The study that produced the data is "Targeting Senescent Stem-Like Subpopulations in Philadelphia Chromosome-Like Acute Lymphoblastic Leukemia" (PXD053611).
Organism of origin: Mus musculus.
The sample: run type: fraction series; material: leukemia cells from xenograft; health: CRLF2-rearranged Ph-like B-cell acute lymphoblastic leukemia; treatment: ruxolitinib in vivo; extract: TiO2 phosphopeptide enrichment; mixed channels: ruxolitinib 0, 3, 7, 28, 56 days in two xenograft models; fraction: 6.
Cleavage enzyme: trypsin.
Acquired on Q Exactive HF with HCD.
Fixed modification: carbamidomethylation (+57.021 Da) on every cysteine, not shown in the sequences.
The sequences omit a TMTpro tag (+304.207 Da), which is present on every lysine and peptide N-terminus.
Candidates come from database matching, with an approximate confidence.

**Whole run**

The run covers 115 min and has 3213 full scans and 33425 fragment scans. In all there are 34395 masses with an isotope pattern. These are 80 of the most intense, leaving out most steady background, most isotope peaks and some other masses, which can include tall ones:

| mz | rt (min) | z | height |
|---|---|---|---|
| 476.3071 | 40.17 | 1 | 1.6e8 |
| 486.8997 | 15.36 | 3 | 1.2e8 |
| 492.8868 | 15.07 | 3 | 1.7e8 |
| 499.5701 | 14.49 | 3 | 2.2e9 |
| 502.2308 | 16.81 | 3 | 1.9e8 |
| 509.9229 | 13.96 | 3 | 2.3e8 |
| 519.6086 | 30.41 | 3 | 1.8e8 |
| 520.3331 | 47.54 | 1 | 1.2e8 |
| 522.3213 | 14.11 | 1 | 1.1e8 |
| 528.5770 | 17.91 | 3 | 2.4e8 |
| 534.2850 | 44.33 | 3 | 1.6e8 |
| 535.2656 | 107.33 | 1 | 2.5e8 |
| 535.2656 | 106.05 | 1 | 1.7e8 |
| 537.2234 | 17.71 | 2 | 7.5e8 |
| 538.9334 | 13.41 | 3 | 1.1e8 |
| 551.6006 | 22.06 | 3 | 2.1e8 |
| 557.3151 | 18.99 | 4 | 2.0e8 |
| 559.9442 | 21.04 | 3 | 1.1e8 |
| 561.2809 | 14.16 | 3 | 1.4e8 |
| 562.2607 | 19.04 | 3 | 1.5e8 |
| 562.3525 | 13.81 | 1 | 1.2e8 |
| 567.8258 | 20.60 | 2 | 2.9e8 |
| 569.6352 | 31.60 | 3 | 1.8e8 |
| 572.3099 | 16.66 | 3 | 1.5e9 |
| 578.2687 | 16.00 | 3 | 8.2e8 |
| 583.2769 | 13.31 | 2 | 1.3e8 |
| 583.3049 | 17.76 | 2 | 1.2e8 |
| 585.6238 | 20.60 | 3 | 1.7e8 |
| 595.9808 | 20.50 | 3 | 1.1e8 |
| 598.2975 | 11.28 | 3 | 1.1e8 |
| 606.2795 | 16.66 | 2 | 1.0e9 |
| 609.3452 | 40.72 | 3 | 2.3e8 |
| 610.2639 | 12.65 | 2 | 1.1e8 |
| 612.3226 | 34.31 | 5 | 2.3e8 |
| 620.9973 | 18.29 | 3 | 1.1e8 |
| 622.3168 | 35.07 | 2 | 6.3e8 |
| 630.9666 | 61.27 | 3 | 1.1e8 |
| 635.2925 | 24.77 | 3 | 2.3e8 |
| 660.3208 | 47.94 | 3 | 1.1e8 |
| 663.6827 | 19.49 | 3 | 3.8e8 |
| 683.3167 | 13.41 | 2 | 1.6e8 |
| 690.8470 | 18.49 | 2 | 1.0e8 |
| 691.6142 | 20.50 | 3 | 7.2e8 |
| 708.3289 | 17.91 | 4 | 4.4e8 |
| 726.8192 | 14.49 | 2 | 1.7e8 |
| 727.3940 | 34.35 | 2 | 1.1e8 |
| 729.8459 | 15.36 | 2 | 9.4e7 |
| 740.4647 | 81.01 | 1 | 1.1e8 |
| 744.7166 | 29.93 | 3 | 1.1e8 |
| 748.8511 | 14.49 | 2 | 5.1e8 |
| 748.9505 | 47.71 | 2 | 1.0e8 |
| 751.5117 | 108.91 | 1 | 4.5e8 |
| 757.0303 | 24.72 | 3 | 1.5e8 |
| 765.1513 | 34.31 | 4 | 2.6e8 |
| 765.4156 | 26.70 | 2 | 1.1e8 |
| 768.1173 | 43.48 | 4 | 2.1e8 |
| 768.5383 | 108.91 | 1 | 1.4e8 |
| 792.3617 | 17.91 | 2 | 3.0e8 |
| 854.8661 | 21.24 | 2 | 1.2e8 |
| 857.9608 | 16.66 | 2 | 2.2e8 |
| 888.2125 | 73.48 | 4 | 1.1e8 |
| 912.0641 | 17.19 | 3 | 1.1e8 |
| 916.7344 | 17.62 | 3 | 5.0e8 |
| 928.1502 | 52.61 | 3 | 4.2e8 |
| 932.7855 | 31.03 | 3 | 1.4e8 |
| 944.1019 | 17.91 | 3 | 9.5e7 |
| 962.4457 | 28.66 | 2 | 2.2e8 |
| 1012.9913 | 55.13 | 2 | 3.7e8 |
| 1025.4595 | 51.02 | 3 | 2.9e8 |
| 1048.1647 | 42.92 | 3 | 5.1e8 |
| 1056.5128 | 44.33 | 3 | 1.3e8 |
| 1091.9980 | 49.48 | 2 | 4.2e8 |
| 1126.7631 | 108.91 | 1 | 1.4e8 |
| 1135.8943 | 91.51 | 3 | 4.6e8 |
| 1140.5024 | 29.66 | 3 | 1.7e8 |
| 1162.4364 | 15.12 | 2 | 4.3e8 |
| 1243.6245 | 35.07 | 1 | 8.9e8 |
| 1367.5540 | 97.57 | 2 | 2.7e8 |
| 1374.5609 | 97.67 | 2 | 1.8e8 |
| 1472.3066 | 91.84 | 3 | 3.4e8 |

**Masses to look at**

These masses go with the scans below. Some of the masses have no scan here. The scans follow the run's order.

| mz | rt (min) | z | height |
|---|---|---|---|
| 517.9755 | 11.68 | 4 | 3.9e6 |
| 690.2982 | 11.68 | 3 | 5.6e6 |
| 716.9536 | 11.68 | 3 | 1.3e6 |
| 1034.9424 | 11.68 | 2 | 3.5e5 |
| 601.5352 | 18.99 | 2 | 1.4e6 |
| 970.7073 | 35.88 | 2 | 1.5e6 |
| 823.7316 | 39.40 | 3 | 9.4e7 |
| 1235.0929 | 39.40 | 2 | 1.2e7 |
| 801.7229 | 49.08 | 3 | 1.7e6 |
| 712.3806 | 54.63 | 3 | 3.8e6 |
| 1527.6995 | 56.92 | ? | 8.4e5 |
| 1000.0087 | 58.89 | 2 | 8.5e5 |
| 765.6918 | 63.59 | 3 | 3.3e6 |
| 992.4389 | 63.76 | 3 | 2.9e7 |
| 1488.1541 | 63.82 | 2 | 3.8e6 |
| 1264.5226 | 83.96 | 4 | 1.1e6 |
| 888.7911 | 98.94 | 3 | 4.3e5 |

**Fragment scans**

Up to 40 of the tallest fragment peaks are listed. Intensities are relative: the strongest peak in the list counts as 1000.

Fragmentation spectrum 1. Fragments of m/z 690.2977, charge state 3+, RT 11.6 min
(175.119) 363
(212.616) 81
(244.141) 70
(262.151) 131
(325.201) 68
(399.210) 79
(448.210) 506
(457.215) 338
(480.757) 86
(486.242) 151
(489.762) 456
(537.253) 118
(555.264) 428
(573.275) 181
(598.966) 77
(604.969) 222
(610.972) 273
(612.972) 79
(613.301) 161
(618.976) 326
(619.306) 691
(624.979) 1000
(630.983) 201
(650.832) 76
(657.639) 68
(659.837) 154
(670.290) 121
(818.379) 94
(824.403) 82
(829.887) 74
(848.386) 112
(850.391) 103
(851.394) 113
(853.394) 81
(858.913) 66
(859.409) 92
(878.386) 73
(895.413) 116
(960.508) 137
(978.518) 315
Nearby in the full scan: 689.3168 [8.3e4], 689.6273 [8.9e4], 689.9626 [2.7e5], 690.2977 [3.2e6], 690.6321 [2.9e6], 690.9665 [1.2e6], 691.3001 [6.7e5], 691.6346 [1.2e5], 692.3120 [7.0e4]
Possible peptides:
  S(+79.97)RESVDSRDS(+79.97)SHSR: possible, 55%
  SRES(+79.97)VDSRDS(+79.97)SHSR: unlikely, 20%
  SRESVDS(+79.97)RDS(+79.97)SHSR: unlikely, 10%
  S(+79.97)RESVDSRDSS(+79.97)HSR: unlikely, 5%
Labelled peaks, assuming the first:
175.119	y1
244.141	y2-H2O
262.151	y2
399.210	y3
457.215	y8-H3PO4 2+
480.757	b6-H3PO4 2+
486.242	y4
555.264	y5-H3PO4
657.639	precursor-H3PO4 3+
659.837	b9-H3PO4 2+
670.290	y6-H3PO4
960.508	b6-H3PO4

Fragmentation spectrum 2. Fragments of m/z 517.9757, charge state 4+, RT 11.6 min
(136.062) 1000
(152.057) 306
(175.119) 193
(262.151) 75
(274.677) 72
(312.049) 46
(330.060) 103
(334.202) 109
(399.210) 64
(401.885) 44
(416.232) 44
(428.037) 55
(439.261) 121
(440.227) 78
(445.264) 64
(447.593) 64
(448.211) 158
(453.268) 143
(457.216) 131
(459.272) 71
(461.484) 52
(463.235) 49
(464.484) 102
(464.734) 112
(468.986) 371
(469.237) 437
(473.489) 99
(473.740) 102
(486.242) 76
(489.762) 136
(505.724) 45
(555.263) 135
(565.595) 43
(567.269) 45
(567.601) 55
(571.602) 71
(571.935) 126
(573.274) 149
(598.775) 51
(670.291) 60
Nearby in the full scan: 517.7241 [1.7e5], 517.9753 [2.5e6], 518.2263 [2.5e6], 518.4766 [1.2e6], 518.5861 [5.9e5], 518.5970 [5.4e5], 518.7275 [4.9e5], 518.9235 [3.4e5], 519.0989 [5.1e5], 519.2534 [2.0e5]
Possible peptides:
  SRES(+79.97)VDS(+79.97)RDSSHSR: possible, 40%
  S(+79.97)RESVDS(+79.97)RDSSHSR: unlikely, 20%
  SRES(+79.97)VDSRDS(+79.97)SHSR: unlikely, 15%
  SRESVDS(+79.97)RDS(+79.97)SHSR: unlikely, 15%
Labelled peaks, assuming the first:
175.119	y1
262.151	y2
274.677	b2 2+
399.210	y3
457.216	y8-H3PO4 2+
486.242	y4
555.263	y5-H2O
573.274	y5
670.291	y6-H2O

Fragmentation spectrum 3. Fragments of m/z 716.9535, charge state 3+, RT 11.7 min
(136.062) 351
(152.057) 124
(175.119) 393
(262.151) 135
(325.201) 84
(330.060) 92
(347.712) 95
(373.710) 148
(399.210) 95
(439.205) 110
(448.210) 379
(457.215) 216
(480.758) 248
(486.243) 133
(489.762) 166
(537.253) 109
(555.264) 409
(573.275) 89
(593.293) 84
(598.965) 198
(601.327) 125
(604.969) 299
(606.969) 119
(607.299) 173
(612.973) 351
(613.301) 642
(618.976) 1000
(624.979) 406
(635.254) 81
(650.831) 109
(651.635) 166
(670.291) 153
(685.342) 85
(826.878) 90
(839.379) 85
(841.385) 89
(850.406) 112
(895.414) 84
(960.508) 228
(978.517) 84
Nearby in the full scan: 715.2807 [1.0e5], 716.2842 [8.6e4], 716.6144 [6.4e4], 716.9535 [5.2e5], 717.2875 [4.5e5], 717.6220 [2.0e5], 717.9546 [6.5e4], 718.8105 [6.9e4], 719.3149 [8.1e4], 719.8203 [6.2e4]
Possible peptides:
  S(+79.97)RESVDS(+79.97)RDS(+79.97)SHSR: possible, 40%
  SRES(+79.97)VDS(+79.97)RDS(+79.97)SHSR: unlikely, 25%
Labelled peaks, assuming the first:
175.119	y1
262.151	y2
373.710	b4-H3PO4 2+
399.210	y3
480.758	b6-H3PO4 2+
486.243	y4
555.264	y5-H3PO4
670.291	y6-H3PO4
960.508	b6-H3PO4

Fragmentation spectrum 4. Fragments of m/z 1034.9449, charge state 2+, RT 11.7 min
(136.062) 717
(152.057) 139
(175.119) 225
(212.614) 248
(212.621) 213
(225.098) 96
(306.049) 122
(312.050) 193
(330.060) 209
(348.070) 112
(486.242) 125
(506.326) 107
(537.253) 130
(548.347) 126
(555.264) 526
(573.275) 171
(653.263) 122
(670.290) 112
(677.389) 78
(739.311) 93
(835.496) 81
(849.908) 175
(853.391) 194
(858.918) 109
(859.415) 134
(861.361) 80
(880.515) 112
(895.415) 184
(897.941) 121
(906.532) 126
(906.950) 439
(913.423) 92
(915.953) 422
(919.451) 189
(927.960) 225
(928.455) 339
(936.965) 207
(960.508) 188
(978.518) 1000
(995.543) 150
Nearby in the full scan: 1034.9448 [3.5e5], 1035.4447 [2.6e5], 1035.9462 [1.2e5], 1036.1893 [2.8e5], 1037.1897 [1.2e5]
Possible peptides:
  SRES(+79.97)VDS(+79.97)RDSSHSR: possible, 40%
  SRES(+79.97)VDSRDS(+79.97)SHSR: unlikely, 20%
  SRES(+79.97)VDSRDSSHS(+79.97)R: unlikely, 5%
  SRESVDS(+79.97)RDS(+79.97)SHSR: unlikely, 5%
Labelled peaks, assuming the first:
175.119	y1
486.242	y4
548.347	b2
555.264	y5-H2O
573.275	y5
670.290	y6-H2O
677.389	b3
913.423	y8-H3PO4
960.508	b6-H3PO4

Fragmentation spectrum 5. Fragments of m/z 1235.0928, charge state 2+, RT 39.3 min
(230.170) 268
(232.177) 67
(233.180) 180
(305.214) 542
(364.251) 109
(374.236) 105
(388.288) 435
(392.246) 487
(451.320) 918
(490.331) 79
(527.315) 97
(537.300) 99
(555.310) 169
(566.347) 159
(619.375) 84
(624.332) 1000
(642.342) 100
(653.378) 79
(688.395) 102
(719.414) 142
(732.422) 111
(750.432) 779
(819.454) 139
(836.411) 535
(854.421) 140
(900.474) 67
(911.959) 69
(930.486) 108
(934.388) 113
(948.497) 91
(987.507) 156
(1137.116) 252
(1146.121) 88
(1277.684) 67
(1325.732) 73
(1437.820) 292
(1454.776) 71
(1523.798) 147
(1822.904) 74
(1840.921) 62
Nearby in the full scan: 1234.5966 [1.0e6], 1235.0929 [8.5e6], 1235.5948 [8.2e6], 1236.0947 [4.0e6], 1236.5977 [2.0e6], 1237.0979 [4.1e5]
Possible peptides:
  SYS(+79.97)PDGKES(+79.97)PSDK: confident, 99%
Labelled peaks:
305.214	tag ion
364.251	a1
392.246	b1
451.320	y1
490.331	int(GK)
527.315	a2
537.300	b2-H2O
555.310	b2
566.347	y2
619.375	int(GKE)
624.332	b3-H3PO4
653.378	y3
719.414	y8-H3PO4 2+
732.422	y4-H2O
750.432	y4
819.454	y5-H3PO4
836.411	b5-H3PO4
934.388	b5
948.497	y6-H3PO4
1325.732	b7-H3PO4
1437.820	y8-H3PO4
1454.776	b8-H3PO4

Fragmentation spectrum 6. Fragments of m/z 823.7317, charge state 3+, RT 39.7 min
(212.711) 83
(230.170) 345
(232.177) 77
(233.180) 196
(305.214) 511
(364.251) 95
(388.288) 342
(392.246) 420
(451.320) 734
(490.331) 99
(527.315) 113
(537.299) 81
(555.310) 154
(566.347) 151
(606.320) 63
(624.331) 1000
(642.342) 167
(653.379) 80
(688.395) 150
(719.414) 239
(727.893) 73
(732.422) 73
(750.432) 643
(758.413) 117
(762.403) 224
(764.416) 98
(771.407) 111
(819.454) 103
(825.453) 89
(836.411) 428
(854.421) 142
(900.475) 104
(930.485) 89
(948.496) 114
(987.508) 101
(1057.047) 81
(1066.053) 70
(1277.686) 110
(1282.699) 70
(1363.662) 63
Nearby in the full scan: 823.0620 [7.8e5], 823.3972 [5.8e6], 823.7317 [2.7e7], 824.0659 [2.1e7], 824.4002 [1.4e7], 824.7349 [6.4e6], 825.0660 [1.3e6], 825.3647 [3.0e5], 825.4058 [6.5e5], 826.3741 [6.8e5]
Same neutral mass as scan 5, in a different charge state and at about the same time. Recurring here: that scan's b1, b2, y1, y2, y3 and y4.
Possible peptides:
  SYS(+79.97)PDGKES(+79.97)PSDK: confident, 99%
Labelled peaks:
305.214	tag ion
364.251	a1
392.246	b1
451.320	y1
490.331	int(GK)
527.315	a2
537.299	b2-H2O
555.310	b2
566.347	y2
624.331	b3-H3PO4
653.379	y3
719.414	y8-H3PO4 2+
727.893	b8-H3PO4 2+
732.422	y4-H2O
750.432	y4
819.454	y5-H3PO4
825.453	y10-H3PO4 2+
836.411	b5-H3PO4
948.496	y6-H3PO4

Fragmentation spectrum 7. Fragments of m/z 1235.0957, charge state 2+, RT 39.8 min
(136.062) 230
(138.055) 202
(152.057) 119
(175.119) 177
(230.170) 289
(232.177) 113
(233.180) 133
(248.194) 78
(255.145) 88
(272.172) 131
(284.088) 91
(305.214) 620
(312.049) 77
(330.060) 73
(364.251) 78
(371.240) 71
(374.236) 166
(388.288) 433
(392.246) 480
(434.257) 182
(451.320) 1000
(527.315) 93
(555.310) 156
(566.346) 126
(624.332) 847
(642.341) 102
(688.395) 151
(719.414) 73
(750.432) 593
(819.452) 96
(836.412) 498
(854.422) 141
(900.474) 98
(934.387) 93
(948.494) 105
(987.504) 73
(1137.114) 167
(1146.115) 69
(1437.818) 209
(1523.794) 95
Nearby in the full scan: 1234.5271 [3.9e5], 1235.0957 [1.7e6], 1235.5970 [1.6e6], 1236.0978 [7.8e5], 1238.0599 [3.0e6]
Same neutral mass as scan 6, in a different charge state and at about the same time. Shared peaks include that scan's b1, b2, y1, y2 and y4.
Possible peptides:
  SYS(+79.97)PDGKES(+79.97)PSDK: confident, 99%
Labelled peaks:
305.214	tag ion
364.251	a1
392.246	b1
451.320	y1
527.315	a2
555.310	b2
566.346	y2
624.332	b3-H3PO4
719.414	y8-H3PO4 2+
750.432	y4
819.452	y5-H3PO4
836.412	b5-H3PO4
934.387	b5
948.494	y6-H3PO4
1437.818	y8-H3PO4

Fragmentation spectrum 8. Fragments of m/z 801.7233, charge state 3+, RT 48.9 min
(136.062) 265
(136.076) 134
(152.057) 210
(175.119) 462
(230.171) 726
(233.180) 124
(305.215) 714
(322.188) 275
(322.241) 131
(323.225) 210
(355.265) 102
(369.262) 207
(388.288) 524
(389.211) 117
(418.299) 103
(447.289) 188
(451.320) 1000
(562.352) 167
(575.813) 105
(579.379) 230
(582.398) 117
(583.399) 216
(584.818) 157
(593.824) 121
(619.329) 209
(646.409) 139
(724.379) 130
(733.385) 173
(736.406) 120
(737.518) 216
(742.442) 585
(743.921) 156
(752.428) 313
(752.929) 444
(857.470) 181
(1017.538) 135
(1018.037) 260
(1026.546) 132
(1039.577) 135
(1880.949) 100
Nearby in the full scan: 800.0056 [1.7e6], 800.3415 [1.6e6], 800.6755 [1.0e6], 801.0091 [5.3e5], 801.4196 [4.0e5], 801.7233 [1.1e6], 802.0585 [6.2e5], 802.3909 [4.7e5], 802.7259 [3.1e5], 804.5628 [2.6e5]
Possible peptides:
  KSS(+79.97)CDS(+79.97)LDYQK: likely, 80%
  KS(+79.97)SCDS(+79.97)LDYQK: unlikely, 20%
Labelled peaks, assuming the first:
136.076	imm. Y
305.215	tag ion
369.262	b1 2+
447.289	b3-H3PO4 2+
451.320	y1
562.352	y2-NH3
579.379	y2
584.818	b5-H3PO4 2+
737.518	b1
742.442	y3
857.470	y4
1039.577	y6-H3PO4

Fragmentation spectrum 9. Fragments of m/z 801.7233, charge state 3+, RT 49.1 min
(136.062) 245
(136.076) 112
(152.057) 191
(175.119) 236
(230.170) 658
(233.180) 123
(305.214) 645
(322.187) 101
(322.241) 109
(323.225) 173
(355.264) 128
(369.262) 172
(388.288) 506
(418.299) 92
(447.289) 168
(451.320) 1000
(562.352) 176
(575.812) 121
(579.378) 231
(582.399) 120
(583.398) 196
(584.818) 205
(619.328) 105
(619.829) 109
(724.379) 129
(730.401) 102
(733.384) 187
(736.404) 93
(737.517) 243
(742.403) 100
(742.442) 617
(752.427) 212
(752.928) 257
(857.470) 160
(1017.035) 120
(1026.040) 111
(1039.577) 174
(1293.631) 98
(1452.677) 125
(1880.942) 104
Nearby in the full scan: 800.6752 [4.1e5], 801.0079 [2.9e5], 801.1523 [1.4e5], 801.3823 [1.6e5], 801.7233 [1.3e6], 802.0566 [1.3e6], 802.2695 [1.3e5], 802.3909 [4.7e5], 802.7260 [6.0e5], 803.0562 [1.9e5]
Possible peptides:
  KSS(+79.97)CDS(+79.97)LDYQK: likely, 80%
  KS(+79.97)SCDS(+79.97)LDYQK: unlikely, 20%
Labelled peaks, assuming the first:
136.076	imm. Y
305.214	tag ion
369.262	b1 2+
447.289	b3-H3PO4 2+
451.320	y1
562.352	y2-NH3
579.378	y2
584.818	b5-H3PO4 2+
737.517	b1
742.442	y3
857.470	y4
1039.577	y6-H3PO4

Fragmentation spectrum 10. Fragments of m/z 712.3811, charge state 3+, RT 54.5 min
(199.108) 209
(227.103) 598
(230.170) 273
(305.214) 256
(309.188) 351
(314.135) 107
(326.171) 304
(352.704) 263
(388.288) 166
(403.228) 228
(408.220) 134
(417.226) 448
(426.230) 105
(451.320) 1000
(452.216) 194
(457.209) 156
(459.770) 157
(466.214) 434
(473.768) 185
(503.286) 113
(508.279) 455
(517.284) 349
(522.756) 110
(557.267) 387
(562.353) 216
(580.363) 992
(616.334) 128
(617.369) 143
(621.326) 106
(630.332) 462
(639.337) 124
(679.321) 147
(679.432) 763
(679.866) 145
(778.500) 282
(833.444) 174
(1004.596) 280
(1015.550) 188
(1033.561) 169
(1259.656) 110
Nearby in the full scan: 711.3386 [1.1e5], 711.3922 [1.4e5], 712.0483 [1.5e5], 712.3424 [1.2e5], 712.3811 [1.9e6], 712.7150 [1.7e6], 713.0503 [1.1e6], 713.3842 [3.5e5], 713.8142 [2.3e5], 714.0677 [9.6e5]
Possible peptides:
  RSS(+79.97)SELSPEVVEK: likely, 70%
  RS(+79.97)SSELSPEVVEK: unlikely, 25%
Labelled peaks, assuming the first:
199.108	int(PE-CO)
227.103	int(PE)
305.214	tag ion
309.188	b3-H3PO4 2+
314.135	int(SPE)
326.171	int(PEV)
352.704	b4-H3PO4 2+
417.226	b5-H3PO4 2+
451.320	y1
457.209	b5-H2O 2+
466.214	b5 2+
473.768	b6-H3PO4 2+
517.284	b7-H3PO4 2+
522.756	b6 2+
557.267	b7-H2O 2+
562.353	y2-H2O
580.363	y2
617.369	b3-H3PO4
630.332	b9-H3PO4 2+
679.321	b9 2+
679.432	y3
679.866	b10-H3PO4 2+
778.500	y4
833.444	b5-H3PO4
1004.596	y6
1033.561	b7-H3PO4
1259.656	b9-H3PO4

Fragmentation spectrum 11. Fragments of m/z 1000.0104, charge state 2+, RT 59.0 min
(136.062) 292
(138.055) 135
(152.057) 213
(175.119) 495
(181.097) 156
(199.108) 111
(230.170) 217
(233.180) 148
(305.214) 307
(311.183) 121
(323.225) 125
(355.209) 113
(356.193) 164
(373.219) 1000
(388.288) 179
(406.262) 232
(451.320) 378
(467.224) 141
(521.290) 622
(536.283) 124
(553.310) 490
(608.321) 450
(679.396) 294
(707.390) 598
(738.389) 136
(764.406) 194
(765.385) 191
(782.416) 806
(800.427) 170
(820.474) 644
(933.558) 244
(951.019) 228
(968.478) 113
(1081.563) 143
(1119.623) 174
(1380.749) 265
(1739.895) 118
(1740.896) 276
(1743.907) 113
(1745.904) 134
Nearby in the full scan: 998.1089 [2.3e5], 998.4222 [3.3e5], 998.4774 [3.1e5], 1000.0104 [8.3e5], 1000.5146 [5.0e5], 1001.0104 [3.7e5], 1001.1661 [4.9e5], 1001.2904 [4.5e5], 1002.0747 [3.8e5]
Possible peptides:
  TDSVIIADQTPT(+79.97)PTR: probable, 90%
  TDSVIIADQT(+79.97)PTPTR: unlikely, 5%
Labelled peaks, assuming the first:
175.119	y1
181.097	int(TP-H2O)
199.108	int(TP)
305.214	tag ion
355.209	y3-H2O
356.193	y3-NH3
373.219	y3
406.262	b1
521.290	b2
553.310	y5-H3PO4
608.321	b3
679.396	a4
707.390	b4
782.416	y7-H3PO4
820.474	b5
933.558	b6
951.019	precursor-H3PO4 2+
968.478	y9-H3PO4
1081.563	y10-H3PO4
1119.623	b8
1380.749	y13-H3PO4

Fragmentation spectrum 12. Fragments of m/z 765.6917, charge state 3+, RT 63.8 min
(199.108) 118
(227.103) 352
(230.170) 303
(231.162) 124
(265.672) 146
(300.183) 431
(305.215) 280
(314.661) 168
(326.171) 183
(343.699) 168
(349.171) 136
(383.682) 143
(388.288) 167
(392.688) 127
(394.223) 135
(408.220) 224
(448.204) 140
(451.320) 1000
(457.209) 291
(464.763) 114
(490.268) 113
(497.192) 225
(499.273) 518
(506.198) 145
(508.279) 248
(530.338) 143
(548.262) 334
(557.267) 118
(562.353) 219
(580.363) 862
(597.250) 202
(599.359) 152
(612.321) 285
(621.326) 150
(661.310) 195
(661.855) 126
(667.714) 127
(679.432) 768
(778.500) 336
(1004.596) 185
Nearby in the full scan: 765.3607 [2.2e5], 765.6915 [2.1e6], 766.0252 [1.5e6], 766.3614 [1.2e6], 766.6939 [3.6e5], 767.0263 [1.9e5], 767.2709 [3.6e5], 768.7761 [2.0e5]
Possible peptides:
  RS(+79.97)S(+79.97)SELS(+79.97)PEVVEK: probable, 85%
  RS(+79.97)SS(+79.97)ELS(+79.97)PEVVEK: unlikely, 15%
Labelled peaks, assuming the first:
199.108	int(PE-CO)
227.103	int(PE)
231.162	b1 2+
265.672	b2-H3PO4 2+
305.215	tag ion
314.661	b2 2+
326.171	int(PEV)
349.171	b3-H3PO4 2+
392.688	b4-H3PO4 2+
451.320	y1
457.209	b5-H3PO4 2+
497.192	b5-H2O 2+
506.198	b5 2+
530.338	b2-H3PO4
562.353	y2-H2O
580.363	y2
597.250	b7-H3PO4 2+
679.432	y3
778.500	y4
1004.596	y6

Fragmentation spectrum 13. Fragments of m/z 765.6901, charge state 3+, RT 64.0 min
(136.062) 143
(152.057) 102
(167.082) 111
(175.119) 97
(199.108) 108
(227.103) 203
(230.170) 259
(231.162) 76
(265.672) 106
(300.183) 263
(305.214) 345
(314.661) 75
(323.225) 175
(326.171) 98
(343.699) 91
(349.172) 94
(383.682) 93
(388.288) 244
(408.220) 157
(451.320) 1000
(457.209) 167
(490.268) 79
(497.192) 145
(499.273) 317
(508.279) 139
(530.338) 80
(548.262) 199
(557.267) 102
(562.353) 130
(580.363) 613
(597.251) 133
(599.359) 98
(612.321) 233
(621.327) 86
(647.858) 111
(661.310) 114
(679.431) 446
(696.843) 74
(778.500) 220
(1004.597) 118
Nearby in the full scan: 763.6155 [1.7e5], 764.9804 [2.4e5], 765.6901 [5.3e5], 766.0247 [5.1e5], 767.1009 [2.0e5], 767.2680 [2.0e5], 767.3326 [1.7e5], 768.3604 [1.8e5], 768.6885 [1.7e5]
Same precursor as scan 12 and at about the same time. Recurring here: scan 12's b1 2+, b2 2+, y1, y2, y3, y4 and y6.
Possible peptides:
  RS(+79.97)S(+79.97)SELS(+79.97)PEVVEK: likely, 70%
  RS(+79.97)S(+79.97)S(+79.97)ELSPEVVEK: unlikely, 20%
  RS(+79.97)SS(+79.97)ELS(+79.97)PEVVEK: unlikely, 5%
Labelled peaks, assuming the first:
199.108	int(PE-CO)
227.103	int(PE)
231.162	b1 2+
265.672	b2-H3PO4 2+
305.214	tag ion
314.661	b2 2+
326.171	int(PEV)
349.172	b3-H3PO4 2+
451.320	y1
457.209	b5-H3PO4 2+
497.192	b5-H2O 2+
530.338	b2-H3PO4
562.353	y2-H2O
580.363	y2
597.251	b7-H3PO4 2+
679.431	y3
778.500	y4
1004.597	y6

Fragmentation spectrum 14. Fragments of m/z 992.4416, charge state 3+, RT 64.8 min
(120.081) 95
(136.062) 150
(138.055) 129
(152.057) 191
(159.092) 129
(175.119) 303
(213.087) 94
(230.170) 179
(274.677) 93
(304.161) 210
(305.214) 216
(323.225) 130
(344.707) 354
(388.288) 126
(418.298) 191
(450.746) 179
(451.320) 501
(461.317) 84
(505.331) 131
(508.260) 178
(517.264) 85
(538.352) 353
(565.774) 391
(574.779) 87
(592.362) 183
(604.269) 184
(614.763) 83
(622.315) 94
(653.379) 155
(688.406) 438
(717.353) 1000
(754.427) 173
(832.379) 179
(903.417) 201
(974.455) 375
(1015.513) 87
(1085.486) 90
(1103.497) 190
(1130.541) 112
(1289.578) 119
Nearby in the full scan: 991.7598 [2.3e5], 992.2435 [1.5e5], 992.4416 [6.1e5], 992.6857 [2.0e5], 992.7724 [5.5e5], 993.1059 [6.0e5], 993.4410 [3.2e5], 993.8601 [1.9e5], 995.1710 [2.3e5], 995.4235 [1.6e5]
Possible peptides:
  RSAS(+79.97)PDDDLGSSNWEAADLGNEER: probable, 95%
Labelled peaks:
159.092	imm. W
175.119	y1
213.087	int(PD)
274.677	b2 2+
304.161	y2
305.214	tag ion
344.707	b4-H3PO4 2+
450.746	b6-H3PO4 2+
461.317	b1
508.260	b7-H3PO4 2+
565.774	b8-H3PO4 2+
604.269	y5
614.763	b8 2+
622.315	b9-H3PO4 2+
688.406	b4-H3PO4
717.353	y6
832.379	y7
903.417	y8
974.455	y9
1015.513	b7-H3PO4
1085.486	y10-H2O
1103.497	y10
1130.541	b8-H3PO4
1289.578	y11

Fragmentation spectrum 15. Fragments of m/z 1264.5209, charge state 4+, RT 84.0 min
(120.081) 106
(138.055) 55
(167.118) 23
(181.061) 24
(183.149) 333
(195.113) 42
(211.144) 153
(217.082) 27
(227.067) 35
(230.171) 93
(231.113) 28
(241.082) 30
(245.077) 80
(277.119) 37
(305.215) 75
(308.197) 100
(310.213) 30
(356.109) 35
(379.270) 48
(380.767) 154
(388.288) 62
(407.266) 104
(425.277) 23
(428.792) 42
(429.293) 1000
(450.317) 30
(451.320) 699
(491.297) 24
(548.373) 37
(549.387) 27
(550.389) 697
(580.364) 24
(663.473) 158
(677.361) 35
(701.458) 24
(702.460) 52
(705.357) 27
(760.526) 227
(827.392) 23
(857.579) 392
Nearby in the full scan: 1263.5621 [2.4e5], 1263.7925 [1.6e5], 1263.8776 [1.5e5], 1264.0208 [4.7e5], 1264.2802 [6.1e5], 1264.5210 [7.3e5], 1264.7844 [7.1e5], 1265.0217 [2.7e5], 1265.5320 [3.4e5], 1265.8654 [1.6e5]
Possible peptides:
  KEDS(+79.97)DEDEDEEDEDDSDEDEDDEEEDEFEPPIVK as its M+2 isotope: possible, 55%
Labelled peaks:
120.081	imm. F
167.118	int(PP-CO)
183.149	int(PI-CO)
195.113	int(PP)
211.144	int(PI)
217.082	int(ED-CO)
227.067	int(ED-H2O)
245.077	int(ED)
277.119	int(EF)
305.215	tag ion
308.197	int(PPI)
310.213	int(PIV)
380.767	y4 2+
407.266	int(PPIV)
429.293	y5 2+
451.320	y1
491.297	b3 2+
550.389	y2
663.473	y3
705.357	b7-H3PO4 2+
760.526	y4
827.392	b9-H3PO4 2+
857.579	y5

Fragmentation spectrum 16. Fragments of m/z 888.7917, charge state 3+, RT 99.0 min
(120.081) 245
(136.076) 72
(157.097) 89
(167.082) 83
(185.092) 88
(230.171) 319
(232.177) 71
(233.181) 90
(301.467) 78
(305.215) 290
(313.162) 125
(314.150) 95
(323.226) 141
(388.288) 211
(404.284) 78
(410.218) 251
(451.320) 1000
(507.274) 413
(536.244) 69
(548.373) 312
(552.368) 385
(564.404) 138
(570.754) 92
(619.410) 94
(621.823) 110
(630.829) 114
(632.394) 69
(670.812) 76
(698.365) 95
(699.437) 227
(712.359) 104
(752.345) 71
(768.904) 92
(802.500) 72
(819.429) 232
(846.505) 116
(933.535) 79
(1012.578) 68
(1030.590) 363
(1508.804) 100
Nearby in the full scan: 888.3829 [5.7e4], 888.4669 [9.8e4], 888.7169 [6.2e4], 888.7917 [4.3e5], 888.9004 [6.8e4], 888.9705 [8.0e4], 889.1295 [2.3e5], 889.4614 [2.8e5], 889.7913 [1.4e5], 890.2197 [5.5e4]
Possible peptides:
  SDSRS(+79.97)PGSISYLPSFFTK: probable, 95%
Labelled peaks:
120.081	imm. F
136.076	imm. Y
157.097	int(PS-CO)
167.082	int(PS-H2O)
185.092	int(PS)
305.215	tag ion
410.218	b5-H3PO4 2+
451.320	y1
507.274	b2
536.244	b7 2+
552.368	y2
570.754	b8-H2O 2+
630.829	b10-H3PO4 2+
670.812	b10-H2O 2+
699.437	y3
712.359	b11-H3PO4 2+
752.345	b11-H2O 2+
768.904	b12-H3PO4 2+
819.429	b5-H3PO4
846.505	y4
933.535	y5
1012.578	y6-H2O
1030.590	y6

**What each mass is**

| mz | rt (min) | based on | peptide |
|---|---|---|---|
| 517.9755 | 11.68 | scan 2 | SRES(+79.97)VDS(+79.97)RDSSHSR (site uncertain) |
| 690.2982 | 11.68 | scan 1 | S(+79.97)RESVDSRDS(+79.97)SHSR (site uncertain) |
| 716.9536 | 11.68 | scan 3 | S(+79.97)RESVDS(+79.97)RDS(+79.97)SHSR (only a guess) |
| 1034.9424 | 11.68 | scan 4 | SRES(+79.97)VDS(+79.97)RDSSHSR (only a guess) |
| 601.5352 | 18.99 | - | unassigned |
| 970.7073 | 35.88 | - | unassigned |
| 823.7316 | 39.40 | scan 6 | SYS(+79.97)PDGKES(+79.97)PSDK |
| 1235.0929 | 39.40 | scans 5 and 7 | SYS(+79.97)PDGKES(+79.97)PSDK |
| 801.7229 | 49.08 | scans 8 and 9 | KSS(+79.97)CDS(+79.97)LDYQK (site uncertain) |
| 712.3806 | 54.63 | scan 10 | RSS(+79.97)SELSPEVVEK (site uncertain) |
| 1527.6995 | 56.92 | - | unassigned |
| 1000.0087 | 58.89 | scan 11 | TDSVIIADQTPT(+79.97)PTR (site uncertain) |
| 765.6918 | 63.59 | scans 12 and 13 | RS(+79.97)S(+79.97)SELS(+79.97)PEVVEK (site uncertain) |
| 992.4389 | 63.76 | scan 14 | RSAS(+79.97)PDDDLGSSNWEAADLGNEER |
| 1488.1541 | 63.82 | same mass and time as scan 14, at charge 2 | RSAS(+79.97)PDDDLGSSNWEAADLGNEER |
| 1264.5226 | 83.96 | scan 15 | KEDS(+79.97)DEDEDEEDEDDSDEDEDDEEEDEFEPPIVK as its M+2 isotope (uncertain) |
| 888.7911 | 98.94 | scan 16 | SDSRS(+79.97)PGSISYLPSFFTK |